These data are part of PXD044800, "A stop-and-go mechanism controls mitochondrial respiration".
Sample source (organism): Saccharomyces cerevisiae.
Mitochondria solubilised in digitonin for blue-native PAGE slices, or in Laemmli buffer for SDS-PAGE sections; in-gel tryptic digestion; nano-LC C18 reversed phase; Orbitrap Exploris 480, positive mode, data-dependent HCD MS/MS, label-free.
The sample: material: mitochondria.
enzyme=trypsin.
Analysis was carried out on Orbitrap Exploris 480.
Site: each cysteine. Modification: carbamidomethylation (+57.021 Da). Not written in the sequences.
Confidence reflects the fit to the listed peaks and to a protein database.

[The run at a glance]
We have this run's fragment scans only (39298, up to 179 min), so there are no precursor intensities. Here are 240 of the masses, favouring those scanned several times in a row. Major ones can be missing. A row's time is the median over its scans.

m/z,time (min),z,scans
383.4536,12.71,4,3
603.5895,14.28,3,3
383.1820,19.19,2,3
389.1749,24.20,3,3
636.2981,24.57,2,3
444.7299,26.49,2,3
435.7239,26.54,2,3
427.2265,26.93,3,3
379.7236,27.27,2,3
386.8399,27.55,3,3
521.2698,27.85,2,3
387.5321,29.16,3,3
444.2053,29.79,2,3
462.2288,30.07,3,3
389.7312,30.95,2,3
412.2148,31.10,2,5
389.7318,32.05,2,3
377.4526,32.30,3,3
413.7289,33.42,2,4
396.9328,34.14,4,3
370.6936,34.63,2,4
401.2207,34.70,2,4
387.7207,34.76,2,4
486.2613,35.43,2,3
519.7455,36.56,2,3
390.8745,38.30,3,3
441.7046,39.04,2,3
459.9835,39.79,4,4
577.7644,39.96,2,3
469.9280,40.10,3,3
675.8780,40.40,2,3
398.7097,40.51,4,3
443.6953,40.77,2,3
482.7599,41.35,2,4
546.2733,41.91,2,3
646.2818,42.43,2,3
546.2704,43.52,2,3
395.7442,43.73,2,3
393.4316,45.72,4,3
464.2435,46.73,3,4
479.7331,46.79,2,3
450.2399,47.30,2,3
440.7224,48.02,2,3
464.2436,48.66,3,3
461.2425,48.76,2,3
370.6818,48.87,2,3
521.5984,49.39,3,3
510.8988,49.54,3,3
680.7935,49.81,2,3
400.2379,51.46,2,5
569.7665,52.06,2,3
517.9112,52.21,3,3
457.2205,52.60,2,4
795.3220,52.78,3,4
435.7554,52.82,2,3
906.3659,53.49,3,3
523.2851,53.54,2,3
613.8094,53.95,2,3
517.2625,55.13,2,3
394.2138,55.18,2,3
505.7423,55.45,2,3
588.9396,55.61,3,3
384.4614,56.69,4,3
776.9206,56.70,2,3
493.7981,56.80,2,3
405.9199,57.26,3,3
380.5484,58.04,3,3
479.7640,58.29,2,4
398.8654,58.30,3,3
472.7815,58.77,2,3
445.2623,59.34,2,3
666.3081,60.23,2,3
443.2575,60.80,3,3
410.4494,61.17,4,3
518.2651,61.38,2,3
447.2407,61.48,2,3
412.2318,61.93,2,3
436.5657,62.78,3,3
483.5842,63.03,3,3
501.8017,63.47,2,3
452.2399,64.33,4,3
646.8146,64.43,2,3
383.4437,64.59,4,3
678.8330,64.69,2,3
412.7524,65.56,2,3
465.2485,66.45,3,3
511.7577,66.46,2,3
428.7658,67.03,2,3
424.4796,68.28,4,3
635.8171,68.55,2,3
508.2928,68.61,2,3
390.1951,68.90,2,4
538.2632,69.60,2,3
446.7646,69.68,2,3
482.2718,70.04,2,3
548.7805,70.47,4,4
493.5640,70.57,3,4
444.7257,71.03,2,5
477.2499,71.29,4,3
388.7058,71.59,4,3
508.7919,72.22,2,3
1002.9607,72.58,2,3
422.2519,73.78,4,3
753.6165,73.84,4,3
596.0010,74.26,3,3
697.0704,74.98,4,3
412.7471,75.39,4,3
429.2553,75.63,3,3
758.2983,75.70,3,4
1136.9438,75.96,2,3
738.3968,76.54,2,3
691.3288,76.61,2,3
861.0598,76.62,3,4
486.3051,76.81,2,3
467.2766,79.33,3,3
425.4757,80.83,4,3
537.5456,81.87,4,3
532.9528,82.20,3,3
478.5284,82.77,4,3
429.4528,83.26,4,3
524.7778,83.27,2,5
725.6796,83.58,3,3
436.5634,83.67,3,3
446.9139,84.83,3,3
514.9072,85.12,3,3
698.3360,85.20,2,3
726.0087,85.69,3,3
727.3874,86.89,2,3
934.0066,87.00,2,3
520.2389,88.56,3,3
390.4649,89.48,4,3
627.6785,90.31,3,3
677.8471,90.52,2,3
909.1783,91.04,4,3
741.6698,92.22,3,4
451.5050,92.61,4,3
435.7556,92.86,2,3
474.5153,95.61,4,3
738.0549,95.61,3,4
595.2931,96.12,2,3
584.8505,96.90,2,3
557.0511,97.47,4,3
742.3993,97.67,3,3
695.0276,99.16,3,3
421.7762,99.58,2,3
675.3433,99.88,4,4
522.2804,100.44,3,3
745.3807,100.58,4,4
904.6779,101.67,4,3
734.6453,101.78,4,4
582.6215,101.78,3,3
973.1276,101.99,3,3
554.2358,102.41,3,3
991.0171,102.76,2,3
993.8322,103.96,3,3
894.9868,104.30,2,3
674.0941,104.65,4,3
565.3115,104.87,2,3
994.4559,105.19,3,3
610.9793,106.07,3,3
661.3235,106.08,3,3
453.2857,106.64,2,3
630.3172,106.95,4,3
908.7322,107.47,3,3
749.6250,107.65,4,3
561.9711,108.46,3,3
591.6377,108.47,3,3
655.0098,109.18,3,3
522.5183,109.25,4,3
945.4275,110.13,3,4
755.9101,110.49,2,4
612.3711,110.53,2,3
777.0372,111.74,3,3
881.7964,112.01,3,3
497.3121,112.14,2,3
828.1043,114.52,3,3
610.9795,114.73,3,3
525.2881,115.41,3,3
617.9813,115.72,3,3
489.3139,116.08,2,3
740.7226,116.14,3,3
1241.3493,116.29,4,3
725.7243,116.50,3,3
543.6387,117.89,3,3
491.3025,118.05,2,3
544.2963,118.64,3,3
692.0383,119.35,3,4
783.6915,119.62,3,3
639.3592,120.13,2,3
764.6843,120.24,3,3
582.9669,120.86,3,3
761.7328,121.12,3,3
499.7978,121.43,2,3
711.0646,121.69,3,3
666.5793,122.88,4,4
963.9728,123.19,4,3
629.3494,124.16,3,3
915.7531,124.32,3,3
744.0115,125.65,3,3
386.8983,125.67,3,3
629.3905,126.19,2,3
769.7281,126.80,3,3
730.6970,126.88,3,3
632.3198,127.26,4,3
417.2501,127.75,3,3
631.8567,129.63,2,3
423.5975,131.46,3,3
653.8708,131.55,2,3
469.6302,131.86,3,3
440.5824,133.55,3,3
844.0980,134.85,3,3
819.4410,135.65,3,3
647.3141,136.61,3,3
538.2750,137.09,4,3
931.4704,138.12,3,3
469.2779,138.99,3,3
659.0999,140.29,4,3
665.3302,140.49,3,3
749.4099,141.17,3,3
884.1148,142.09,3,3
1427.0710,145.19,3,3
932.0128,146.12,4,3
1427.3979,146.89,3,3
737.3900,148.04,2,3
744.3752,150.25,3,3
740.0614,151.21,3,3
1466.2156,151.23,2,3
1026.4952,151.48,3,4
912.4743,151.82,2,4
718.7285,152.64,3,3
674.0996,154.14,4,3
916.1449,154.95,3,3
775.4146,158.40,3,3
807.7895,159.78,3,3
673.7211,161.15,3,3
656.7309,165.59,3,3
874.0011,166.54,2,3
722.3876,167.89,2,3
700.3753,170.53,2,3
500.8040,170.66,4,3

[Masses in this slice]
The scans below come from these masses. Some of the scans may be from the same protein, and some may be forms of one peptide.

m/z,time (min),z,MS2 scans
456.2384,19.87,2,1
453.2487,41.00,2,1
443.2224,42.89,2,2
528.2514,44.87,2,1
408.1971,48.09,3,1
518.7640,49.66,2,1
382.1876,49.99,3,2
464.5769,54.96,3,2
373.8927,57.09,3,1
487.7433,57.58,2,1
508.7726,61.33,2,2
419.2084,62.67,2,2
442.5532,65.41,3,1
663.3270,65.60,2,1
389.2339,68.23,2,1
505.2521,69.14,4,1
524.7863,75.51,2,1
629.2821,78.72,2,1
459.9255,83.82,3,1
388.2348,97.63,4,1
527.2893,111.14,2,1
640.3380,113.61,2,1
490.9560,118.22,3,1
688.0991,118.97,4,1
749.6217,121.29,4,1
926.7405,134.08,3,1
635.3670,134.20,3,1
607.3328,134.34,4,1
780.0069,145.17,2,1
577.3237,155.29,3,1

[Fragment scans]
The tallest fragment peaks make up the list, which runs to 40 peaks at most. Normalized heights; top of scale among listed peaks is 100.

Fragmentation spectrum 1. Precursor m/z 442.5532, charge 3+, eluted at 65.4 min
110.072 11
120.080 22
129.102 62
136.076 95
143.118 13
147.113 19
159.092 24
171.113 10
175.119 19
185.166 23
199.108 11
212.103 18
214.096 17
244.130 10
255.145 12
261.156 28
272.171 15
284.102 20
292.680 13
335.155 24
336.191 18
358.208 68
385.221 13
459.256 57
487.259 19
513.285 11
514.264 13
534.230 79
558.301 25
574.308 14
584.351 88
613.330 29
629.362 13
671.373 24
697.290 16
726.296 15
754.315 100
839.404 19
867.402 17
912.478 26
Interpretation: FRDDYGITPNK
How sure: secure, 99%
Could also be: nothing close
Annotated peaks:
110.072 11 n/a
120.080 22 F immonium
129.102 62 y1-H2O
136.076 95 Y immonium
143.118 13 int GI-CO
147.113 19 y1
159.092 24 n/a
171.113 10 int GI
175.119 19 n/a
185.166 23 n/a
199.108 11 int TP
212.103 18 int PN
214.096 17 n/a
244.130 10 y2-NH3
255.145 12 n/a
261.156 28 y2
272.171 15 n/a
284.102 20 n/a
292.680 13 n/a
335.155 24 n/a
336.191 18 n/a
358.208 68 y3
385.221 13 n/a
459.256 57 y4
487.259 19 n/a
513.285 11 n/a
514.264 13 n/a
534.230 79 b4
558.301 25 n/a
574.308 14 n/a
584.351 88 n/a
613.330 29 n/a
629.362 13 y6
671.373 24 n/a
697.290 16 b5
726.296 15 n/a
754.315 100 b6
839.404 19 a7
867.402 17 b7
912.478 26 n/a

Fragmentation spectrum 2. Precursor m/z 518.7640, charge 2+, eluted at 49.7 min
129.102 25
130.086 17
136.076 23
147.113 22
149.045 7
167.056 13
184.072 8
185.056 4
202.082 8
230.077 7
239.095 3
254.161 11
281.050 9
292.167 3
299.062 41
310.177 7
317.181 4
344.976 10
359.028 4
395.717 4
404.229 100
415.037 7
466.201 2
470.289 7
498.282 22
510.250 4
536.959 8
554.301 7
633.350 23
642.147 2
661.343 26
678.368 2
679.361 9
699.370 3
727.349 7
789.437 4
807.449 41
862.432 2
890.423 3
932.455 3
Interpretation: NDPRPFYK
How sure: probable, 95%
Could also be: nothing close
Annotated peaks:
129.102 25 y1-H2O
130.086 17 y1-NH3
136.076 23 Y immonium
147.113 22 y1
149.045 7 n/a
167.056 13 n/a
184.072 8 n/a
185.056 4 n/a
202.082 8 a2
230.077 7 b2
239.095 3 n/a
254.161 11 int PR
281.050 9 n/a
292.167 3 y2-H2O
299.062 41 n/a
310.177 7 y2
317.181 4 n/a
344.976 10 n/a
359.028 4 n/a
395.717 4 y6-NH3 2+
404.229 100 y6 2+
415.037 7 n/a
466.201 2 b4-NH3
470.289 7 n/a
498.282 22 int PRPF
510.250 4 p-NH3 2+
536.959 8 n/a
554.301 7 y4
633.350 23 n/a
642.147 2 n/a
661.343 26 int PRPFY
678.368 2 n/a
679.361 9 n/a
699.370 3 n/a
727.349 7 b6
789.437 4 n/a
807.449 41 y6
862.432 2 n/a
890.423 3 b7
932.455 3 n/a

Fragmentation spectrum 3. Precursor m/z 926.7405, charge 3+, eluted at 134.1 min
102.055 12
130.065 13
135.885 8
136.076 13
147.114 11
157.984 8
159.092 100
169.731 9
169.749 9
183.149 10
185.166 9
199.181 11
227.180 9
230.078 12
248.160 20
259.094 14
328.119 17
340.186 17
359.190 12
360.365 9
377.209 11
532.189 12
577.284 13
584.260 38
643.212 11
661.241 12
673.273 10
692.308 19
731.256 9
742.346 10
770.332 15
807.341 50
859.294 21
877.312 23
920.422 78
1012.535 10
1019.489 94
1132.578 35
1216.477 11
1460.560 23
Interpretation: ESEEGESEPIEEDWLVLDDAEETK
How sure: secure, 99%
Could also be: nothing close
Annotated peaks:
102.055 12 a1
130.065 13 n/a
135.885 8 n/a
136.076 13 n/a
147.114 11 y1
157.984 8 n/a
159.092 100 W immonium
169.731 9 n/a
169.749 9 n/a
183.149 10 n/a
185.166 9 n/a
199.181 11 n/a
227.180 9 n/a
230.078 12 n/a
248.160 20 y2
259.094 14 int EE
328.119 17 b3-H2O
340.186 17 int EPI
359.190 12 y3-H2O
360.365 9 n/a
377.209 11 y3
532.189 12 b5
577.284 13 y5
584.260 38 int PIEED
643.212 11 b6-H2O
661.241 12 b6
673.273 10 n/a
692.308 19 y6
731.256 9 n/a
742.346 10 n/a
770.332 15 n/a
807.341 50 y7
859.294 21 b8-H2O
877.312 23 b8
920.422 78 y8
1012.535 10 n/a
1019.489 94 y9
1132.578 35 y10
1216.477 11 b11
1460.560 23 b13

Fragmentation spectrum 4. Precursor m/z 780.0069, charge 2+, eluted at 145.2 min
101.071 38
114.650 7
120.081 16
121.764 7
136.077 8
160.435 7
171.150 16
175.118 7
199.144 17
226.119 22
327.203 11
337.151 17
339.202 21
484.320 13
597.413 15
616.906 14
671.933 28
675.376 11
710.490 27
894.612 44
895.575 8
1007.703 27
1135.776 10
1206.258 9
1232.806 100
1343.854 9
Interpretation: VVQPQLLALLPIVR
How sure: secure, 99%
Could also be: nothing close
Annotated peaks:
101.071 38 Q immonium
114.650 7 n/a
120.081 16 n/a
121.764 7 n/a
136.077 8 n/a
160.435 7 n/a
171.150 16 a2
175.118 7 y1
199.144 17 b2
226.119 22 int QP
327.203 11 b3
337.151 17 n/a
339.202 21 int PQL
484.320 13 y4
597.413 15 y5
616.906 14 y11 2+
671.933 28 n/a
675.376 11 n/a
710.490 27 y6
894.612 44 y8
895.575 8 n/a
1007.703 27 y9
1135.776 10 n/a
1206.258 9 n/a
1232.806 100 y11
1343.854 9 y12-NH3

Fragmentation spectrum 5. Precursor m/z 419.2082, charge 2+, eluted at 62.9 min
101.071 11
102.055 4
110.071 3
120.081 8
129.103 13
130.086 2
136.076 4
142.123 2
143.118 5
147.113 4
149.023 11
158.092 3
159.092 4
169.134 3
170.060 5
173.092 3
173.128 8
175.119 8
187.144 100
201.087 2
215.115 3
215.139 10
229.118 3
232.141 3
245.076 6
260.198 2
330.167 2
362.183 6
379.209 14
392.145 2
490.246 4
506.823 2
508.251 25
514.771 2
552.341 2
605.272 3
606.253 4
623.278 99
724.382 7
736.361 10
Interpretation: TLDEFGR
How sure: secure, 99%
Could also be: nothing close
Annotated peaks:
101.071 11 n/a
102.055 4 E immonium
110.071 3 n/a
120.081 8 F immonium
129.103 13 n/a
130.086 2 n/a
136.076 4 n/a
142.123 2 n/a
143.118 5 n/a
147.113 4 n/a
149.023 11 n/a
158.092 3 y1-NH3
159.092 4 n/a
169.134 3 n/a
170.060 5 n/a
173.092 3 n/a
173.128 8 n/a
175.119 8 y1
187.144 100 a2
201.087 2 n/a
215.115 3 y2-NH3
215.139 10 b2
229.118 3 int LD
232.141 3 y2
245.076 6 int DE
260.198 2 n/a
330.167 2 b3
362.183 6 y3-NH3
379.209 14 y3
392.145 2 int DEF
490.246 4 y4-H2O
506.823 2 n/a
508.251 25 y4
514.771 2 n/a
552.341 2 n/a
605.272 3 y5-H2O
606.253 4 y5-NH3
623.278 99 y5
724.382 7 n/a
736.361 10 y6

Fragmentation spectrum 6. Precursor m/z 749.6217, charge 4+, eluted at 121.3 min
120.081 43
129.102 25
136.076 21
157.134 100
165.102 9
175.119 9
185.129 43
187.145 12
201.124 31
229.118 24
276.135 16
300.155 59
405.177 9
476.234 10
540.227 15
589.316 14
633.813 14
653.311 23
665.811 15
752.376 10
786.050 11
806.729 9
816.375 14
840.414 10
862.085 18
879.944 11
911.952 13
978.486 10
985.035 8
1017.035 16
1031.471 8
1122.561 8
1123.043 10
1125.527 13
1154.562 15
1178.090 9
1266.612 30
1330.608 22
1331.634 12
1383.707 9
Interpretation: ALDLFQEIQDHNIKPTTNTYIM(+15.99)M(+15.99)AR
How sure: probable, 90%
Could also be: nothing close
Annotated peaks:
120.081 43 F immonium
129.102 25 n/a
136.076 21 Y immonium
157.134 100 a2
165.102 9 n/a
175.119 9 y1
185.129 43 b2
187.145 12 n/a
201.124 31 int LD-CO
229.118 24 int LD
276.135 16 int FQ
300.155 59 b3
405.177 9 int FQE
476.234 10 n/a
540.227 15 y4
589.316 14 y5-CH4SO
633.813 14 y11-CH4SO 2+
653.311 23 y5
665.811 15 y11 2+
752.376 10 y6-CH4SO
786.050 11 n/a
806.729 9 n/a
816.375 14 y6
840.414 10 n/a
862.085 18 n/a
879.944 11 n/a
911.952 13 y15 2+
978.486 10 n/a
985.035 8 n/a
1017.035 16 n/a
1031.471 8 y8
1122.561 8 y19-CH4SO 2+
1123.043 10 n/a
1125.527 13 n/a
1154.562 15 y19 2+
1178.090 9 n/a
1266.612 30 y11-CH4SO
1330.608 22 y11
1331.634 12 n/a
1383.707 9 n/a

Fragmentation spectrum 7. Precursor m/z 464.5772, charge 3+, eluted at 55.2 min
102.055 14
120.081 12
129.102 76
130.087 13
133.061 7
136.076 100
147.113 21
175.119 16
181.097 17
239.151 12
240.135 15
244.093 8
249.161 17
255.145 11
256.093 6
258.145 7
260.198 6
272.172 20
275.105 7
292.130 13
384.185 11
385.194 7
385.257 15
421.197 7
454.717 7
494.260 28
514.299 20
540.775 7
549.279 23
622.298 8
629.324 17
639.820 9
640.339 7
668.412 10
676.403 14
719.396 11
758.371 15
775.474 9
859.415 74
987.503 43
Interpretation: IYQKTEDELPR
How sure: secure, 99%
Could also be: nothing close
Annotated peaks:
102.055 14 E immonium
120.081 12 n/a
129.102 76 n/a
130.087 13 n/a
133.061 7 n/a
136.076 100 Y immonium
147.113 21 n/a
175.119 16 y1
181.097 17 n/a
239.151 12 n/a
240.135 15 n/a
244.093 8 n/a
249.161 17 a2
255.145 11 y2-NH3
256.093 6 n/a
258.145 7 n/a
260.198 6 n/a
272.172 20 y2
275.105 7 n/a
292.130 13 int YQ
384.185 11 n/a
385.194 7 n/a
385.257 15 y3
421.197 7 n/a
454.717 7 n/a
494.260 28 y8 2+
514.299 20 y4
540.775 7 n/a
549.279 23 y9-H2O 2+
622.298 8 n/a
629.324 17 y5
639.820 9 y10 2+
640.339 7 n/a
668.412 10 n/a
676.403 14 n/a
719.396 11 n/a
758.371 15 y6
775.474 9 n/a
859.415 74 y7
987.503 43 y8

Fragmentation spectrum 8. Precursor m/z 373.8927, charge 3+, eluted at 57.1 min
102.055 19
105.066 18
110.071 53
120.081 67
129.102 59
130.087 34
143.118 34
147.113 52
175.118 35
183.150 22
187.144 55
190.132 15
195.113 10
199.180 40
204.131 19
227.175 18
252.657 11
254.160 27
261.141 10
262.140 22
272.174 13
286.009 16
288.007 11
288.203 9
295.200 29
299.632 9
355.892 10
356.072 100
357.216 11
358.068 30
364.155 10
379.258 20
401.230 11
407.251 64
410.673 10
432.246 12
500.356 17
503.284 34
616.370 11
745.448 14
Interpretation: RLHPLAGLDK
How sure: secure, 99%
Could also be: nothing close
Annotated peaks:
102.055 19 n/a
105.066 18 n/a
110.071 53 H immonium
120.081 67 n/a
129.102 59 y1-H2O
130.087 34 y1-NH3
143.118 34 n/a
147.113 52 y1
175.118 35 n/a
183.150 22 n/a
187.144 55 n/a
190.132 15 n/a
195.113 10 n/a
199.180 40 n/a
204.131 19 b3 2+
227.175 18 n/a
252.657 11 b4 2+
254.160 27 n/a
261.141 10 n/a
262.140 22 y2
272.174 13 n/a
286.009 16 n/a
288.007 11 n/a
288.203 9 n/a
295.200 29 n/a
299.632 9 n/a
355.892 10 n/a
356.072 100 n/a
357.216 11 y7 2+
358.068 30 n/a
364.155 10 n/a
379.258 20 a3
401.230 11 n/a
407.251 64 b3
410.673 10 n/a
432.246 12 y4
500.356 17 n/a
503.284 34 y5
616.370 11 y6
745.448 14 b7

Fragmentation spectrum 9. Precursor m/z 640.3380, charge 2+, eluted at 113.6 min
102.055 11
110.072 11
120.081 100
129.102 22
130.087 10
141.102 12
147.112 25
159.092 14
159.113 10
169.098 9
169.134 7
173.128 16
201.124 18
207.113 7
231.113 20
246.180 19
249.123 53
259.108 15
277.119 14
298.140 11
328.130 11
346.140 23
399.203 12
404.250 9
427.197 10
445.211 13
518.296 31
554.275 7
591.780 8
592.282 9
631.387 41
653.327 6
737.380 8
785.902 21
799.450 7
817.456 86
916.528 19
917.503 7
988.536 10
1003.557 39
Interpretation: EFSVWLNGTVK
How sure: secure, 99%
Could also be: nothing close
Annotated peaks:
102.055 11 a1
110.072 11 n/a
120.081 100 F immonium
129.102 22 y1-H2O
130.087 10 y1-NH3
141.102 12 n/a
147.112 25 y1
159.092 14 W immonium
159.113 10 n/a
169.098 9 n/a
169.134 7 n/a
173.128 16 int TV-CO
201.124 18 int TV
207.113 7 n/a
231.113 20 n/a
246.180 19 y2
249.123 53 a2
259.108 15 b2-H2O
277.119 14 b2
298.140 11 n/a
328.130 11 n/a
346.140 23 b3-H2O
399.203 12 n/a
404.250 9 y4
427.197 10 n/a
445.211 13 b4-H2O
518.296 31 y5
554.275 7 n/a
591.780 8 n/a
592.282 9 n/a
631.387 41 y6
653.327 6 n/a
737.380 8 n/a
785.902 21 n/a
799.450 7 y7-H2O
817.456 86 y7
916.528 19 y8
917.503 7 n/a
988.536 10 n/a
1003.557 39 y9

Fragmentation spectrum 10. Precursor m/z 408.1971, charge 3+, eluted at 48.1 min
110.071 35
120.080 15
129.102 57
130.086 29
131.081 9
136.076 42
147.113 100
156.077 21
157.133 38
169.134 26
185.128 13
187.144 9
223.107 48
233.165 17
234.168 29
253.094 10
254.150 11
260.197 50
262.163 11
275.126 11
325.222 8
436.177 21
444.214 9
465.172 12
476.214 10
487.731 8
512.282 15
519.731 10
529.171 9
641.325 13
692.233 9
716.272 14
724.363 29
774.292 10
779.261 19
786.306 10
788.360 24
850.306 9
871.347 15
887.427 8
Interpretation: LASYM(+15.99)EHDIK
How sure: secure, 99%
Could also be: nothing close
Annotated peaks:
110.071 35 H immonium
120.080 15 n/a
129.102 57 y1-H2O
130.086 29 y1-NH3
131.081 9 n/a
136.076 42 Y immonium
147.113 100 y1
156.077 21 n/a
157.133 38 a2
169.134 26 n/a
185.128 13 b2
187.144 9 n/a
223.107 48 n/a
233.165 17 n/a
234.168 29 n/a
253.094 10 int HD
254.150 11 b3-H2O
260.197 50 y2
262.163 11 n/a
275.126 11 n/a
325.222 8 n/a
436.177 21 n/a
444.214 9 y7-CH4SO 2+
465.172 12 n/a
476.214 10 y7 2+
487.731 8 y8-CH4SO 2+
512.282 15 y4
519.731 10 y8 2+
529.171 9 int M(+15.99)EHD
641.325 13 y5
692.233 9 n/a
716.272 14 n/a
724.363 29 y6-CH4SO
774.292 10 n/a
779.261 19 n/a
786.306 10 n/a
788.360 24 y6
850.306 9 n/a
871.347 15 n/a
887.427 8 y7-CH4SO

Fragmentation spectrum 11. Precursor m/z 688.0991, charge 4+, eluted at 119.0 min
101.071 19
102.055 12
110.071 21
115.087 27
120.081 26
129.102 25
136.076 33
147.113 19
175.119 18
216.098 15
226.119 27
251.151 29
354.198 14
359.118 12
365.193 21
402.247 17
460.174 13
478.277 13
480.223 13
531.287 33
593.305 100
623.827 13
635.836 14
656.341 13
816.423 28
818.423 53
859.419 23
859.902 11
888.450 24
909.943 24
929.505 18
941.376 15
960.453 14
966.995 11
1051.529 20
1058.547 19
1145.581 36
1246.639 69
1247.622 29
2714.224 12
Interpretation: LHNIDPQLTNDEITSELSQYYKK
How sure: secure, 99%
Could also be: nothing close
Annotated peaks:
101.071 19 Q immonium
102.055 12 E immonium
110.071 21 H immonium
115.087 27 n/a
120.081 26 n/a
129.102 25 y1-H2O
136.076 33 Y immonium
147.113 19 y1
175.119 18 n/a
216.098 15 int TN
226.119 27 int PQ
251.151 29 b2
354.198 14 n/a
359.118 12 int NDE
365.193 21 b3
402.247 17 n/a
460.174 13 n/a
478.277 13 b4
480.223 13 int HNID
531.287 33 n/a
593.305 100 b5
623.827 13 y10 2+
635.836 14 n/a
656.341 13 n/a
816.423 28 y6
818.423 53 b7
859.419 23 y14 2+
859.902 11 n/a
888.450 24 n/a
909.943 24 y15 2+
929.505 18 y7
941.376 15 n/a
960.453 14 n/a
966.995 11 n/a
1051.529 20 n/a
1058.547 19 y8
1145.581 36 y9
1246.639 69 y10
1247.622 29 n/a
2714.224 12 n/a

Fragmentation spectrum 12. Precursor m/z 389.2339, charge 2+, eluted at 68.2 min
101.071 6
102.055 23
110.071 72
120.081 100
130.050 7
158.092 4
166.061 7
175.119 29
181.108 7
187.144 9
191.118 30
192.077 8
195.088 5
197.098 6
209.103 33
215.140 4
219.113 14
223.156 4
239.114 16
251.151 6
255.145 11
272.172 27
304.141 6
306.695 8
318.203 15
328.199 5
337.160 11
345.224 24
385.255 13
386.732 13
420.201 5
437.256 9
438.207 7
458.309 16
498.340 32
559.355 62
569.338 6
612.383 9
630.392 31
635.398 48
Interpretation: FATIAVR
How sure: secure, 99%
Could also be: nothing close
Annotated peaks:
101.071 6 n/a
102.055 23 n/a
110.071 72 n/a
120.081 100 F immonium
130.050 7 n/a
158.092 4 y1-NH3
166.061 7 n/a
175.119 29 y1
181.108 7 n/a
187.144 9 int TI-CO
191.118 30 a2
192.077 8 n/a
195.088 5 n/a
197.098 6 n/a
209.103 33 n/a
215.140 4 int TI
219.113 14 b2
223.156 4 n/a
239.114 16 n/a
251.151 6 n/a
255.145 11 n/a
272.172 27 n/a
304.141 6 n/a
306.695 8 y6-H2O 2+
318.203 15 n/a
328.199 5 y3-NH3
337.160 11 n/a
345.224 24 y3
385.255 13 n/a
386.732 13 n/a
420.201 5 n/a
437.256 9 n/a
438.207 7 n/a
458.309 16 y4
498.340 32 n/a
559.355 62 y5
569.338 6 n/a
612.383 9 y6-H2O
630.392 31 y6
635.398 48 n/a
Looks chimeric with: AHQTELTHHLLPR [z=4] - b2 209.103, y2 272.172, b3 337.160, y3 385.255, b4 438.207, y4 498.340, y5 635.398

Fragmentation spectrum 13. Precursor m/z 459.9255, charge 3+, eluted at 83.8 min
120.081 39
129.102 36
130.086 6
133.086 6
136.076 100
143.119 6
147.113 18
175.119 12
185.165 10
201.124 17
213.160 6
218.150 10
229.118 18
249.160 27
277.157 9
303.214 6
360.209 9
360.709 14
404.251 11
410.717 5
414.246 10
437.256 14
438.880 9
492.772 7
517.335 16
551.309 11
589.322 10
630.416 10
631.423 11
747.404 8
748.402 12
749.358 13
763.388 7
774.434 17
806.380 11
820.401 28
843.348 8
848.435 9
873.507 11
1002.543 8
Interpretation: YLVEVGKIEEAK
How sure: secure, 99%
Could also be: nothing close
Annotated peaks:
120.081 39 n/a
129.102 36 y1-H2O
130.086 6 y1-NH3
133.086 6 n/a
136.076 100 Y immonium
143.119 6 n/a
147.113 18 y1
175.119 12 n/a
185.165 10 int LV-CO
201.124 17 y2-NH3
213.160 6 int LV
218.150 10 y2
229.118 18 int VE
249.160 27 a2
277.157 9 b2
303.214 6 n/a
360.209 9 n/a
360.709 14 n/a
404.251 11 n/a
410.717 5 n/a
414.246 10 n/a
437.256 14 y8 2+
438.880 9 n/a
492.772 7 y9-H2O 2+
517.335 16 n/a
551.309 11 y10 2+
589.322 10 y5
630.416 10 n/a
631.423 11 n/a
747.404 8 n/a
748.402 12 n/a
749.358 13 n/a
763.388 7 n/a
774.434 17 y7
806.380 11 n/a
820.401 28 n/a
843.348 8 n/a
848.435 9 n/a
873.507 11 y8
1002.543 8 y9
Looks chimeric with: KKDEFVILGTVK [z=3] - y4 404.251, y5 517.335, y6 630.416, b6 747.404

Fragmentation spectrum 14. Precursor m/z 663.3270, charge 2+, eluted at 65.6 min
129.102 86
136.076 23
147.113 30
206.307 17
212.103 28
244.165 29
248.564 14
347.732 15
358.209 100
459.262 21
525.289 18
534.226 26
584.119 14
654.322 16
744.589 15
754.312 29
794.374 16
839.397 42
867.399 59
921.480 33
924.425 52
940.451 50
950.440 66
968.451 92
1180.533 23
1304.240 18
Same neutral mass as scan 1, at another charge and at about the same time. Shared peaks include scan 1's b4, b6, b7, y1, y3 and y4.
Interpretation: FRDDYGITPNK
How sure: secure, 99%
Could also be: nothing close
Annotated peaks:
129.102 86 y1-H2O
136.076 23 Y immonium
147.113 30 y1
206.307 17 n/a
212.103 28 int PN
244.165 29 n/a
248.564 14 n/a
347.732 15 n/a
358.209 100 y3
459.262 21 y4
525.289 18 n/a
534.226 26 b4
584.119 14 n/a
654.322 16 p-H2O 2+
744.589 15 n/a
754.312 29 b6
794.374 16 n/a
839.397 42 n/a
867.399 59 b7
921.480 33 n/a
924.425 52 n/a
940.451 50 a8
950.440 66 b8-H2O
968.451 92 b8
1180.533 23 n/a
1304.240 18 n/a

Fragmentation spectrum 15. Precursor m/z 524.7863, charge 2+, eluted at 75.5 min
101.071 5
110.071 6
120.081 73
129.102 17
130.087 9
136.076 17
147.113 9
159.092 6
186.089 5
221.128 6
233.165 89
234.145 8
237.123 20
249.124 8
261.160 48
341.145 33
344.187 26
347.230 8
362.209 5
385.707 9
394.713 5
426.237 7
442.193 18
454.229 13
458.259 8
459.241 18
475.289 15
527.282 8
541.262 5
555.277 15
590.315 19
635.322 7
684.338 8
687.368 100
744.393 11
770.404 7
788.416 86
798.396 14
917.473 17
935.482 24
Interpretation: IFTPDQISK
How sure: secure, 99%
Could also be: nothing close
Annotated peaks:
101.071 5 Q immonium
110.071 6 n/a
120.081 73 F immonium
129.102 17 y1-H2O
130.087 9 y1-NH3
136.076 17 n/a
147.113 9 y1
159.092 6 n/a
186.089 5 n/a
221.128 6 int FT-CO
233.165 89 a2
234.145 8 y2
237.123 20 n/a
249.124 8 int FT
261.160 48 b2
341.145 33 int PDQ
344.187 26 y6 2+
347.230 8 y3
362.209 5 b3
385.707 9 y7-H2O 2+
394.713 5 y7 2+
426.237 7 n/a
442.193 18 int TPDQ
454.229 13 int PDQI
458.259 8 y4-NH3
459.241 18 y8-H2O 2+
475.289 15 y4
527.282 8 n/a
541.262 5 int PDQIS
555.277 15 n/a
590.315 19 y5
635.322 7 n/a
684.338 8 b6-H2O
687.368 100 y6
744.393 11 n/a
770.404 7 y7-H2O
788.416 86 y7
798.396 14 n/a
917.473 17 y8-H2O
935.482 24 y8

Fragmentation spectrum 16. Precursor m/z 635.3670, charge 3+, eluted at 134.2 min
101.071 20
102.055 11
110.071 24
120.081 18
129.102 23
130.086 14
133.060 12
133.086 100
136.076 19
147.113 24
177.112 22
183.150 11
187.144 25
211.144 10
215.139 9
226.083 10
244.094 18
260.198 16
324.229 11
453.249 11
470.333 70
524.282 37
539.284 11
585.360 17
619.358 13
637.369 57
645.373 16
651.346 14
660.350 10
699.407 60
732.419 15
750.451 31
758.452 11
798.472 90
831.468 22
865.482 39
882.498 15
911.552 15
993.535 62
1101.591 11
Interpretation: TLTHALIDQIVNDPILK
How sure: secure, 99%
Could also be: nothing close
Annotated peaks:
101.071 20 Q immonium
102.055 11 n/a
110.071 24 H immonium
120.081 18 n/a
129.102 23 y1-H2O
130.086 14 y1-NH3
133.060 12 n/a
133.086 100 n/a
136.076 19 n/a
147.113 24 y1
177.112 22 n/a
183.150 11 int PI-CO
187.144 25 y3 2+
211.144 10 int PI
215.139 9 b2
226.083 10 n/a
244.094 18 int DQ
260.198 16 y2
324.229 11 int PIL
453.249 11 b4
470.333 70 y4
524.282 37 b5
539.284 11 n/a
585.360 17 y5
619.358 13 b6-H2O
637.369 57 b6
645.373 16 n/a
651.346 14 n/a
660.350 10 n/a
699.407 60 y6
732.419 15 n/a
750.451 31 b7
758.452 11 n/a
798.472 90 y7
831.468 22 n/a
865.482 39 b8
882.498 15 n/a
911.552 15 y8
993.535 62 b9
1101.591 11 n/a

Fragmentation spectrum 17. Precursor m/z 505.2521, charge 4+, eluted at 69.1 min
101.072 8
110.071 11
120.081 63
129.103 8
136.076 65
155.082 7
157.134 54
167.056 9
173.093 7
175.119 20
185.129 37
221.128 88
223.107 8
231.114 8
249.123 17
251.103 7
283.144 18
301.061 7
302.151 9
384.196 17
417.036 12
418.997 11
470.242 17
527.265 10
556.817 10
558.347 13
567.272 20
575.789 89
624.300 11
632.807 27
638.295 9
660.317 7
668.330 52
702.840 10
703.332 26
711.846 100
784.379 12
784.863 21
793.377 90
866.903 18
Interpretation: LATFYSANPNHEDRINR
How sure: secure, 99%
Could also be: nothing close
Annotated peaks:
101.072 8 n/a
110.071 11 H immonium
120.081 63 F immonium
129.103 8 n/a
136.076 65 Y immonium
155.082 7 int AT-H2O
157.134 54 a2
167.056 9 n/a
173.093 7 int AT
175.119 20 y1
185.129 37 b2
221.128 88 int TF-CO
223.107 8 int YS-CO
231.114 8 int TF-H2O
249.123 17 int TF
251.103 7 int YS
283.144 18 n/a
301.061 7 n/a
302.151 9 n/a
384.196 17 y9 3+
417.036 12 n/a
418.997 11 n/a
470.242 17 y7 2+
527.265 10 y8 2+
556.817 10 n/a
558.347 13 y4
567.272 20 y9-NH3 2+
575.789 89 y9 2+
624.300 11 y10-NH3 2+
632.807 27 y10 2+
638.295 9 n/a
660.317 7 n/a
668.330 52 y11 2+
702.840 10 y12-H2O 2+
703.332 26 y12-NH3 2+
711.846 100 y12 2+
784.379 12 y13-H2O 2+
784.863 21 y13-NH3 2+
793.377 90 y13 2+
866.903 18 y14 2+

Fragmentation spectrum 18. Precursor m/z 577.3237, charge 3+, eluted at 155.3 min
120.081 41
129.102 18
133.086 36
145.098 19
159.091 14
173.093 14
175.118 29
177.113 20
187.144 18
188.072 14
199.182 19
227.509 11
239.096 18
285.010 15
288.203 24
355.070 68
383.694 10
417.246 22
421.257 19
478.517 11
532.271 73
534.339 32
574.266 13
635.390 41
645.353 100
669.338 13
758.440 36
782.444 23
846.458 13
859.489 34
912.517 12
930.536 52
Interpretation: ATNTWLIATLIDELR
How sure: secure, 99%
Could also be: nothing close
Annotated peaks:
120.081 41 n/a
129.102 18 n/a
133.086 36 n/a
145.098 19 a2
159.091 14 W immonium
173.093 14 b2
175.118 29 y1
177.113 20 n/a
187.144 18 n/a
188.072 14 n/a
199.182 19 n/a
227.509 11 n/a
239.096 18 n/a
285.010 15 n/a
288.203 24 y2
355.070 68 n/a
383.694 10 n/a
417.246 22 y3
421.257 19 n/a
478.517 11 n/a
532.271 73 y4
534.339 32 n/a
574.266 13 b5
635.390 41 n/a
645.353 100 y5
669.338 13 b6-H2O
758.440 36 y6
782.444 23 n/a
846.458 13 n/a
859.489 34 y7
912.517 12 y8-H2O
930.536 52 y8

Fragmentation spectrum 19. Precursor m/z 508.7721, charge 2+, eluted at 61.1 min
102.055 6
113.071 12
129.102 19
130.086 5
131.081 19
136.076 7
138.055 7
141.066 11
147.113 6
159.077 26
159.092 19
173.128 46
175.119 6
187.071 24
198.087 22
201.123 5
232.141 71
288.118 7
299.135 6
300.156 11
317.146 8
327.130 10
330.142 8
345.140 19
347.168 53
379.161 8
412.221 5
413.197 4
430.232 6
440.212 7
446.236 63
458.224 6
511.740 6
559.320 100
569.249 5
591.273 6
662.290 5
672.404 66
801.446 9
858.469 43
Interpretation: GTGEILVN(+0.98)GR
How sure: secure, 99%
Could also be: nothing close
Annotated peaks:
102.055 6 E immonium
113.071 12 n/a
129.102 19 n/a
130.086 5 n/a
131.081 19 a2
136.076 7 n/a
138.055 7 n/a
141.066 11 b2-H2O
147.113 6 n/a
159.077 26 b2
159.092 19 n/a
173.128 46 n/a
175.119 6 y1
187.071 24 int GE
198.087 22 b3-H2O
201.123 5 n/a
232.141 71 y2
288.118 7 int TGE
299.135 6 n/a
300.156 11 int GEI
317.146 8 a4
327.130 10 b4-H2O
330.142 8 y3-NH3
345.140 19 b4
347.168 53 y3
379.161 8 n/a
412.221 5 n/a
413.197 4 n/a
430.232 6 a5
440.212 7 b5-H2O
446.236 63 y4
458.224 6 b5
511.740 6 n/a
559.320 100 y5
569.249 5 n/a
591.273 6 n/a
662.290 5 n/a
672.404 66 y6
801.446 9 y7
858.469 43 y8

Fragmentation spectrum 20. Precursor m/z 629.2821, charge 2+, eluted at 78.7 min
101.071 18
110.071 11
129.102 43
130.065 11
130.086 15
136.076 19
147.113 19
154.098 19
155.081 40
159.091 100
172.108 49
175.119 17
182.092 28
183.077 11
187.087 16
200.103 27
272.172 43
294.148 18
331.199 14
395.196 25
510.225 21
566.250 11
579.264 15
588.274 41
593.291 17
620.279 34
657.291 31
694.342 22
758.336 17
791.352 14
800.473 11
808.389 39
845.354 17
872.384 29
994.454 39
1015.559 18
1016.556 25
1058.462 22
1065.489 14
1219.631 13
Interpretation: QAWNTFDTM(+15.99)K
How sure: secure, 99%
Could also be: nothing close
Annotated peaks:
101.071 18 a1
110.071 11 n/a
129.102 43 y1-H2O
130.065 11 n/a
130.086 15 y1-NH3
136.076 19 n/a
147.113 19 y1
154.098 19 n/a
155.081 40 n/a
159.091 100 W immonium
172.108 49 a2
175.119 17 n/a
182.092 28 b2-H2O
183.077 11 b2-NH3
187.087 16 n/a
200.103 27 b2
272.172 43 n/a
294.148 18 y2
331.199 14 y3-CH4SO
395.196 25 y3
510.225 21 y4
566.250 11 n/a
579.264 15 n/a
588.274 41 n/a
593.291 17 y5-CH4SO
620.279 34 p-H2O 2+
657.291 31 y5
694.342 22 y6-CH4SO
758.336 17 y6
791.352 14 n/a
800.473 11 n/a
808.389 39 y7-CH4SO
845.354 17 b7-H2O
872.384 29 y7
994.454 39 n/a
1015.559 18 n/a
1016.556 25 n/a
1058.462 22 y8
1065.489 14 n/a
1219.631 13 n/a

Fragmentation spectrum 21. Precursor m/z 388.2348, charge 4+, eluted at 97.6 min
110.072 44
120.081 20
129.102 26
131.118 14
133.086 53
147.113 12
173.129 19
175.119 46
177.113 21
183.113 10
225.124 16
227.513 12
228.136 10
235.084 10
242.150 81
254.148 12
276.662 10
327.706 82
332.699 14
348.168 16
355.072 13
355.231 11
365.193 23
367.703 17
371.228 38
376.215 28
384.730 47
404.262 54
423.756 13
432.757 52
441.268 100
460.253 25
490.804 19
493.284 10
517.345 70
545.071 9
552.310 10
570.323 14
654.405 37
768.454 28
Interpretation: LQLNTVLNHITKR
How sure: secure, 99%
Could also be: nothing close
Annotated peaks:
110.072 44 H immonium
120.081 20 n/a
129.102 26 n/a
131.118 14 n/a
133.086 53 n/a
147.113 12 n/a
173.129 19 n/a
175.119 46 y1
177.113 21 n/a
183.113 10 n/a
225.124 16 b2-NH3
227.513 12 n/a
228.136 10 int LN
235.084 10 n/a
242.150 81 b2
254.148 12 n/a
276.662 10 n/a
327.706 82 y5 2+
332.699 14 n/a
348.168 16 n/a
355.072 13 n/a
355.231 11 b3
365.193 23 int LNH
367.703 17 n/a
371.228 38 n/a
376.215 28 y6-NH3 2+
384.730 47 y6 2+
404.262 54 y3
423.756 13 n/a
432.757 52 y7-NH3 2+
441.268 100 y7 2+
460.253 25 n/a
490.804 19 y8 2+
493.284 10 n/a
517.345 70 y4
545.071 9 n/a
552.310 10 b5-H2O
570.323 14 b5
654.405 37 y5
768.454 28 y6

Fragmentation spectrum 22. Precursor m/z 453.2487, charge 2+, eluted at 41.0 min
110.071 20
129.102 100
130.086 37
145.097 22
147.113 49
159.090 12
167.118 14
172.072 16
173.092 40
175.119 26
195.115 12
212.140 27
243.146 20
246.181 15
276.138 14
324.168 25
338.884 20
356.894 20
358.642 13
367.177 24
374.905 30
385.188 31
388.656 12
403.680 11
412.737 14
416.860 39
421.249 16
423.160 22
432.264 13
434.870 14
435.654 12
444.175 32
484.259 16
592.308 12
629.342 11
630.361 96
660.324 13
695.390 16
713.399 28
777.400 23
Interpretation: KM(+15.99)PTWVK
How sure: secure, 99%
Could also be: nothing close
Annotated peaks:
110.071 20 n/a
129.102 100 y1-H2O
130.086 37 y1-NH3
145.097 22 n/a
147.113 49 y1
159.090 12 W immonium
167.118 14 n/a
172.072 16 n/a
173.092 40 n/a
175.119 26 n/a
195.115 12 n/a
212.140 27 b2-CH4SO
243.146 20 n/a
246.181 15 y2
276.138 14 b2
324.168 25 n/a
338.884 20 n/a
356.894 20 n/a
358.642 13 n/a
367.177 24 int PTW-H2O
374.905 30 n/a
385.188 31 int PTW
388.656 12 n/a
403.680 11 n/a
412.737 14 n/a
416.860 39 n/a
421.249 16 p-CH4SO 2+
423.160 22 n/a
432.264 13 y3
434.870 14 n/a
435.654 12 n/a
444.175 32 n/a
484.259 16 int PTWV
592.308 12 n/a
629.342 11 n/a
630.361 96 y5
660.324 13 b5
695.390 16 b6-CH4SO
713.399 28 y6-CH4SO
777.400 23 y6

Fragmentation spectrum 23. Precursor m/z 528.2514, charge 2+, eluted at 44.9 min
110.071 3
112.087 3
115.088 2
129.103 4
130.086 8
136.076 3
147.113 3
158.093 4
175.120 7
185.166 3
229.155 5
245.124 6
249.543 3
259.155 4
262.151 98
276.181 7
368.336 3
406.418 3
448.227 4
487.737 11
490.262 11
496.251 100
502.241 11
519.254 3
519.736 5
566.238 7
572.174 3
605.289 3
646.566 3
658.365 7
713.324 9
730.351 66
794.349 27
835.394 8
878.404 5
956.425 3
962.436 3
Interpretation: RFM(+15.99)DIDSR
How sure: secure, 98%
Could also be: nothing close
Annotated peaks:
110.071 3 n/a
112.087 3 R-NH3 immonium
115.088 2 n/a
129.103 4 n/a
130.086 8 n/a
136.076 3 n/a
147.113 3 n/a
158.093 4 y1-NH3
175.120 7 y1
185.166 3 n/a
229.155 5 n/a
245.124 6 y2-NH3
249.543 3 n/a
259.155 4 n/a
262.151 98 y2
276.181 7 a2
368.336 3 n/a
406.418 3 n/a
448.227 4 n/a
487.737 11 n/a
490.262 11 y4
496.251 100 p-CH4SO 2+
502.241 11 b4-CH4SO
519.254 3 n/a
519.736 5 p-NH3 2+
566.238 7 b4
572.174 3 n/a
605.289 3 y5
646.566 3 n/a
658.365 7 n/a
713.324 9 n/a
730.351 66 b6-CH4SO
794.349 27 b6
835.394 8 y7-CH4SO
878.404 5 n/a
956.425 3 n/a
962.436 3 n/a

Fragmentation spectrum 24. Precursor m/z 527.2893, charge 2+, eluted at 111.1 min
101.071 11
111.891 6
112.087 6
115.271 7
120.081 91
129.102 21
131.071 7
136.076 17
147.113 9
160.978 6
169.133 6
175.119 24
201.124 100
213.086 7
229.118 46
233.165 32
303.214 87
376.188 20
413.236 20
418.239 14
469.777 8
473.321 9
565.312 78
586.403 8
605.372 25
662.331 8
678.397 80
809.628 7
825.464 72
Interpretation: DLFIFDKR
How sure: secure, 99%
Could also be: nothing close
Annotated peaks:
101.071 11 n/a
111.891 6 n/a
112.087 6 R-NH3 immonium
115.271 7 n/a
120.081 91 F immonium
129.102 21 n/a
131.071 7 n/a
136.076 17 n/a
147.113 9 n/a
160.978 6 n/a
169.133 6 n/a
175.119 24 y1
201.124 100 a2
213.086 7 n/a
229.118 46 b2
233.165 32 n/a
303.214 87 y2
376.188 20 b3
413.236 20 y6 2+
418.239 14 y3
469.777 8 y7 2+
473.321 9 n/a
565.312 78 y4
586.403 8 n/a
605.372 25 n/a
662.331 8 n/a
678.397 80 y5
809.628 7 n/a
825.464 72 y6

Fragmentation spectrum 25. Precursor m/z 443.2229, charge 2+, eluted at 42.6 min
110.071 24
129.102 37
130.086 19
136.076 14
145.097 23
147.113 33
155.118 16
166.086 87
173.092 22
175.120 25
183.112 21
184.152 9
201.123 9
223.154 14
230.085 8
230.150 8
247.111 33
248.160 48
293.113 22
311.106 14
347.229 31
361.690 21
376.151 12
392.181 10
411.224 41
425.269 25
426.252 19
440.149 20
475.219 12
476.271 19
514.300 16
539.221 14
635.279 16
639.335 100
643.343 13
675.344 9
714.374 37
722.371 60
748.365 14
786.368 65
Interpretation: VM(+15.99)YEVTK
How sure: secure, 99%
Could also be: nothing close
Annotated peaks:
110.071 24 n/a
129.102 37 y1-H2O
130.086 19 y1-NH3
136.076 14 Y immonium
145.097 23 n/a
147.113 33 y1
155.118 16 n/a
166.086 87 n/a
173.092 22 n/a
175.120 25 n/a
183.112 21 b2-CH4SO
184.152 9 n/a
201.123 9 n/a
223.154 14 n/a
230.085 8 n/a
230.150 8 y2-H2O
247.111 33 b2
248.160 48 y2
293.113 22 n/a
311.106 14 n/a
347.229 31 y3
361.690 21 n/a
376.151 12 n/a
392.181 10 int YEV
411.224 41 p-CH4SO 2+
425.269 25 n/a
426.252 19 n/a
440.149 20 int M(+15.99)YE
475.219 12 b4-CH4SO
476.271 19 y4
514.300 16 n/a
539.221 14 b4
635.279 16 n/a
639.335 100 y5
643.343 13 n/a
675.344 9 n/a
714.374 37 n/a
722.371 60 y6-CH4SO
748.365 14 n/a
786.368 65 y6

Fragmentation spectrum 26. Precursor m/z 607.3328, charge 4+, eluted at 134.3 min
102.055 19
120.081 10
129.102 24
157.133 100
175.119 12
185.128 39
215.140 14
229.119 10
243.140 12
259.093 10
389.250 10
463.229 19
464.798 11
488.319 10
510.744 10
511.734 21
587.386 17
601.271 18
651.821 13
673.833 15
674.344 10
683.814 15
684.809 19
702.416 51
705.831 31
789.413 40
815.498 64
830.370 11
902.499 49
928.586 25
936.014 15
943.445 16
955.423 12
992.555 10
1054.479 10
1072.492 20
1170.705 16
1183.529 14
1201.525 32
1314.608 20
Interpretation: ALEEIEDRNSVEILLDVVNKK
How sure: secure, 99%
Could also be: nothing close
Annotated peaks:
102.055 19 E immonium
120.081 10 n/a
129.102 24 y1-H2O
157.133 100 a2
175.119 12 n/a
185.128 39 b2
215.140 14 n/a
229.119 10 int VE
243.140 12 n/a
259.093 10 int EE
389.250 10 y3
463.229 19 n/a
464.798 11 y8 2+
488.319 10 y4
510.744 10 n/a
511.734 21 n/a
587.386 17 y5
601.271 18 n/a
651.821 13 n/a
673.833 15 n/a
674.344 10 n/a
683.814 15 n/a
684.809 19 n/a
702.416 51 y6
705.831 31 n/a
789.413 40 n/a
815.498 64 y7
830.370 11 n/a
902.499 49 n/a
928.586 25 y8
936.014 15 y16 2+
943.445 16 n/a
955.423 12 n/a
992.555 10 y17 2+
1054.479 10 n/a
1072.492 20 n/a
1170.705 16 y10
1183.529 14 n/a
1201.525 32 n/a
1314.608 20 n/a

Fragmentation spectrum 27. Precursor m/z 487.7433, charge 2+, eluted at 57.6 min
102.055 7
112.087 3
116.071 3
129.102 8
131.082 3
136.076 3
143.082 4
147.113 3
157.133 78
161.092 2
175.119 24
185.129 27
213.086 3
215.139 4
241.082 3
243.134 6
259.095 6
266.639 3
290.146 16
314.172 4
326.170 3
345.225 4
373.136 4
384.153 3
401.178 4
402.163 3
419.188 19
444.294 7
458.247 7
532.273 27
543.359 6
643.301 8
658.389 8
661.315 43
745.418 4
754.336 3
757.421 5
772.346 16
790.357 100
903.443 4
Interpretation: ALEEIEDR
How sure: secure, 99%
Could also be: nothing close
Annotated peaks:
102.055 7 E immonium
112.087 3 R-NH3 immonium
116.071 3 n/a
129.102 8 n/a
131.082 3 n/a
136.076 3 n/a
143.082 4 n/a
147.113 3 n/a
157.133 78 a2
161.092 2 n/a
175.119 24 y1
185.129 27 b2
213.086 3 n/a
215.139 4 int LE-CO
241.082 3 int EE-H2O
243.134 6 int LE
259.095 6 int EE
266.639 3 y4 2+
290.146 16 y2
314.172 4 b3
326.170 3 n/a
345.225 4 n/a
373.136 4 n/a
384.153 3 n/a
401.178 4 y3-H2O
402.163 3 y3-NH3
419.188 19 y3
444.294 7 n/a
458.247 7 n/a
532.273 27 y4
543.359 6 n/a
643.301 8 y5-H2O
658.389 8 n/a
661.315 43 y5
745.418 4 n/a
754.336 3 n/a
757.421 5 n/a
772.346 16 y6-H2O
790.357 100 y6
903.443 4 y7

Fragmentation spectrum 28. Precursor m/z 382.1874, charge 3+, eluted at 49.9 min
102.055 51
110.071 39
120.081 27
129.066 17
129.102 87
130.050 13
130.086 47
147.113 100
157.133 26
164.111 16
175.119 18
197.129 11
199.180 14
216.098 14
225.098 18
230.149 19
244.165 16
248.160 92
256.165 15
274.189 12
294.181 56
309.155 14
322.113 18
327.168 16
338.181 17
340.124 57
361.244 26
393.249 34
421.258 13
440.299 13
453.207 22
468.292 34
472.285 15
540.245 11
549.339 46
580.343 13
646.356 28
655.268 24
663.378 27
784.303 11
Interpretation: DSHISDEITK
How sure: secure, 99%
Could also be: nothing close
Annotated peaks:
102.055 51 E immonium
110.071 39 H immonium
120.081 27 n/a
129.066 17 n/a
129.102 87 y1-H2O
130.050 13 n/a
130.086 47 y1-NH3
147.113 100 y1
157.133 26 n/a
164.111 16 n/a
175.119 18 n/a
197.129 11 n/a
199.180 14 n/a
216.098 14 n/a
225.098 18 int SH
230.149 19 y2-H2O
244.165 16 n/a
248.160 92 y2
256.165 15 n/a
274.189 12 n/a
294.181 56 n/a
309.155 14 n/a
322.113 18 b3-H2O
327.168 16 n/a
338.181 17 int SHI
340.124 57 b3
361.244 26 y3
393.249 34 n/a
421.258 13 n/a
440.299 13 n/a
453.207 22 b4
468.292 34 n/a
472.285 15 n/a
540.245 11 b5
549.339 46 n/a
580.343 13 n/a
646.356 28 n/a
655.268 24 b6
663.378 27 n/a
784.303 11 b7

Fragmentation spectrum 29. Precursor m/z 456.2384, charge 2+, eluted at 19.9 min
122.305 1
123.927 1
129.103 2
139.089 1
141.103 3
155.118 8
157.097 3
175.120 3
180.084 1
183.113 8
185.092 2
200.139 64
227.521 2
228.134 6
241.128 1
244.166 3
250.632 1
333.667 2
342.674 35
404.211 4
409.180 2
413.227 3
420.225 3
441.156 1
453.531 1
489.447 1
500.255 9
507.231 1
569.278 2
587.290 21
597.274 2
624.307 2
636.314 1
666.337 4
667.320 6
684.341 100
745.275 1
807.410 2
Interpretation: NIPSSHTR
How sure: secure, 99%
Could also be: nothing close
Annotated peaks:
122.305 1 n/a
123.927 1 n/a
129.103 2 n/a
139.089 1 n/a
141.103 3 n/a
155.118 8 n/a
157.097 3 int PS-CO
175.120 3 y1
180.084 1 n/a
183.113 8 n/a
185.092 2 int PS
200.139 64 a2
227.521 2 n/a
228.134 6 b2
241.128 1 n/a
244.166 3 n/a
250.632 1 y4 2+
333.667 2 y6-H2O 2+
342.674 35 y6 2+
404.211 4 n/a
409.180 2 int PSSH
413.227 3 y3
420.225 3 n/a
441.156 1 n/a
453.531 1 n/a
489.447 1 n/a
500.255 9 y4
507.231 1 n/a
569.278 2 y5-H2O
587.290 21 y5
597.274 2 n/a
624.307 2 n/a
636.314 1 b6
666.337 4 y6-H2O
667.320 6 y6-NH3
684.341 100 y6
745.275 1 n/a
807.410 2 n/a

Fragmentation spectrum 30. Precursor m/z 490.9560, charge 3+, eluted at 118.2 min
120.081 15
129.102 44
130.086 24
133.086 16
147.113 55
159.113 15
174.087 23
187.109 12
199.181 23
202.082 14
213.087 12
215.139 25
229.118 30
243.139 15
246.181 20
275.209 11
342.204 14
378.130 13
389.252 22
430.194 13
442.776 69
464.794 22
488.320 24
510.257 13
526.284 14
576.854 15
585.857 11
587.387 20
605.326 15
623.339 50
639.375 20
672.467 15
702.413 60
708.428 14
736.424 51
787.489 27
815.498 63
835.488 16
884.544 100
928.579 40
Against scan 26, the neutral mass is about 955.46 Da lighter. Recurring here: that scan's y3, y4, y5, y6, y7, y8 and y8 2+.
Interpretation: NSVEILLDVVNKK
How sure: secure, 99%
Could also be: nothing close
Annotated peaks:
120.081 15 n/a
129.102 44 y1-H2O
130.086 24 y1-NH3
133.086 16 n/a
147.113 55 y1
159.113 15 n/a
174.087 23 a2
187.109 12 n/a
199.181 23 n/a
202.082 14 b2
213.087 12 n/a
215.139 25 n/a
229.118 30 n/a
243.139 15 n/a
246.181 20 n/a
275.209 11 y2
342.204 14 int VEI
378.130 13 n/a
389.252 22 y3
430.194 13 b4
442.776 69 n/a
464.794 22 y8 2+
488.320 24 y4
510.257 13 n/a
526.284 14 n/a
576.854 15 y10-H2O 2+
585.857 11 y10 2+
587.387 20 y5
605.326 15 n/a
623.339 50 n/a
639.375 20 n/a
672.467 15 n/a
702.413 60 y6
708.428 14 n/a
736.424 51 n/a
787.489 27 n/a
815.498 63 y7
835.488 16 n/a
884.544 100 n/a
928.579 40 y8

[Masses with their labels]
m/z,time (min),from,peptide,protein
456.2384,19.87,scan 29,NIPSSHTR,CCM1
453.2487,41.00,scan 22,KM(+15.99)PTWVK,MRPS9
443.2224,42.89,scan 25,VM(+15.99)YEVTK,CCM1
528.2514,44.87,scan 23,RFM(+15.99)DIDSR,CCM1
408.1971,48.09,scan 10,LASYM(+15.99)EHDIK,POX1
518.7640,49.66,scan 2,NDPRPFYK,HXT5
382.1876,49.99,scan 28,DSHISDEITK,POX1
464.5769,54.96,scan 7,IYQKTEDELPR,MRPS9
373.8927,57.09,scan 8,RLHPLAGLDK,TIM23
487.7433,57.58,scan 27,ALEEIEDR,CCM1
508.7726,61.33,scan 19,GTGEILVN(+0.98)GR,MRPS9
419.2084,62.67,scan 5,TLDEFGR,MRPS9
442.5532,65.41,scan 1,FRDDYGITPNK,CCM1
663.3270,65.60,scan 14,FRDDYGITPNK,CCM1
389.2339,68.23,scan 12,FATIAVR,POX1
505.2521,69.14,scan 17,LATFYSANPNHEDRINR,MRPS9
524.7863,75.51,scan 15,IFTPDQISK,POX1
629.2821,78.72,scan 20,QAWNTFDTM(+15.99)K,CCM1
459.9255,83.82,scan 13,YLVEVGKIEEAK,HXT5 (or a close relative)
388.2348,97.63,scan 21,LQLNTVLNHITKR,TIM23
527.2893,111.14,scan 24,DLFIFDKR,POX1
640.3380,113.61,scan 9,EFSVWLNGTVK,CCM1
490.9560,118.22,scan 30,NSVEILLDVVNKK,CCM1
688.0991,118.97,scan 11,LHNIDPQLTNDEITSELSQYYKK,MRPS9
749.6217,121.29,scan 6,ALDLFQEIQDHNIKPTTNTYIM(+15.99)M(+15.99)AR,CCM1
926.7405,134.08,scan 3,ESEEGESEPIEEDWLVLDDAEETK,ATP14
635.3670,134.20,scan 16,TLTHALIDQIVNDPILK,POX1
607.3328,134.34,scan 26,ALEEIEDRNSVEILLDVVNKK,CCM1
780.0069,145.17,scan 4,VVQPQLLALLPIVR,POX1
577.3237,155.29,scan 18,ATNTWLIATLIDELR,POX1

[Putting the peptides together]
- Scans 1, 6, 9, 14, 20, 23, 25, 26, 27, 29 and 30: 10 peptides of Mitochondrial 15S rRNA processing factor CCM1 (CCM1, P48237). These scans cover residues 175-193, 310-320, 338-347, 376-400, 624-630, 689-696 and 829-849 of its 864 residues.
- Scans 2 and 13: 2 peptides of Probable glucose transporter HXT5 (HXT5, P38695). These scans cover residues 283-294 and 578-585 of its 592 residues. 1 of the peptides could also come from a close relative.
- Scans 4, 10, 12, 15, 16, 18, 24 and 28: 8 peptides of Acyl-coenzyme A oxidase (POX1, P13711). These scans cover residues 46-62, 86-95, 125-132, 352-358, 446-460, 606-615 and 642-664 of its 748 residues.
- Scans 5, 7, 11, 17, 19 and 22: 6 peptides of Small ribosomal subunit protein uS9m (MRPS9, P38120). These scans cover residues 25-35, 41-57, 113-135, 147-153, 172-181 and 271-277 of its 278 residues.
- Scans 8 and 21: 2 peptides of Mitochondrial import inner membrane translocase subunit TIM23 (TIM23, P32897). These scans cover residues 57-66 and 132-144 of its 222 residues.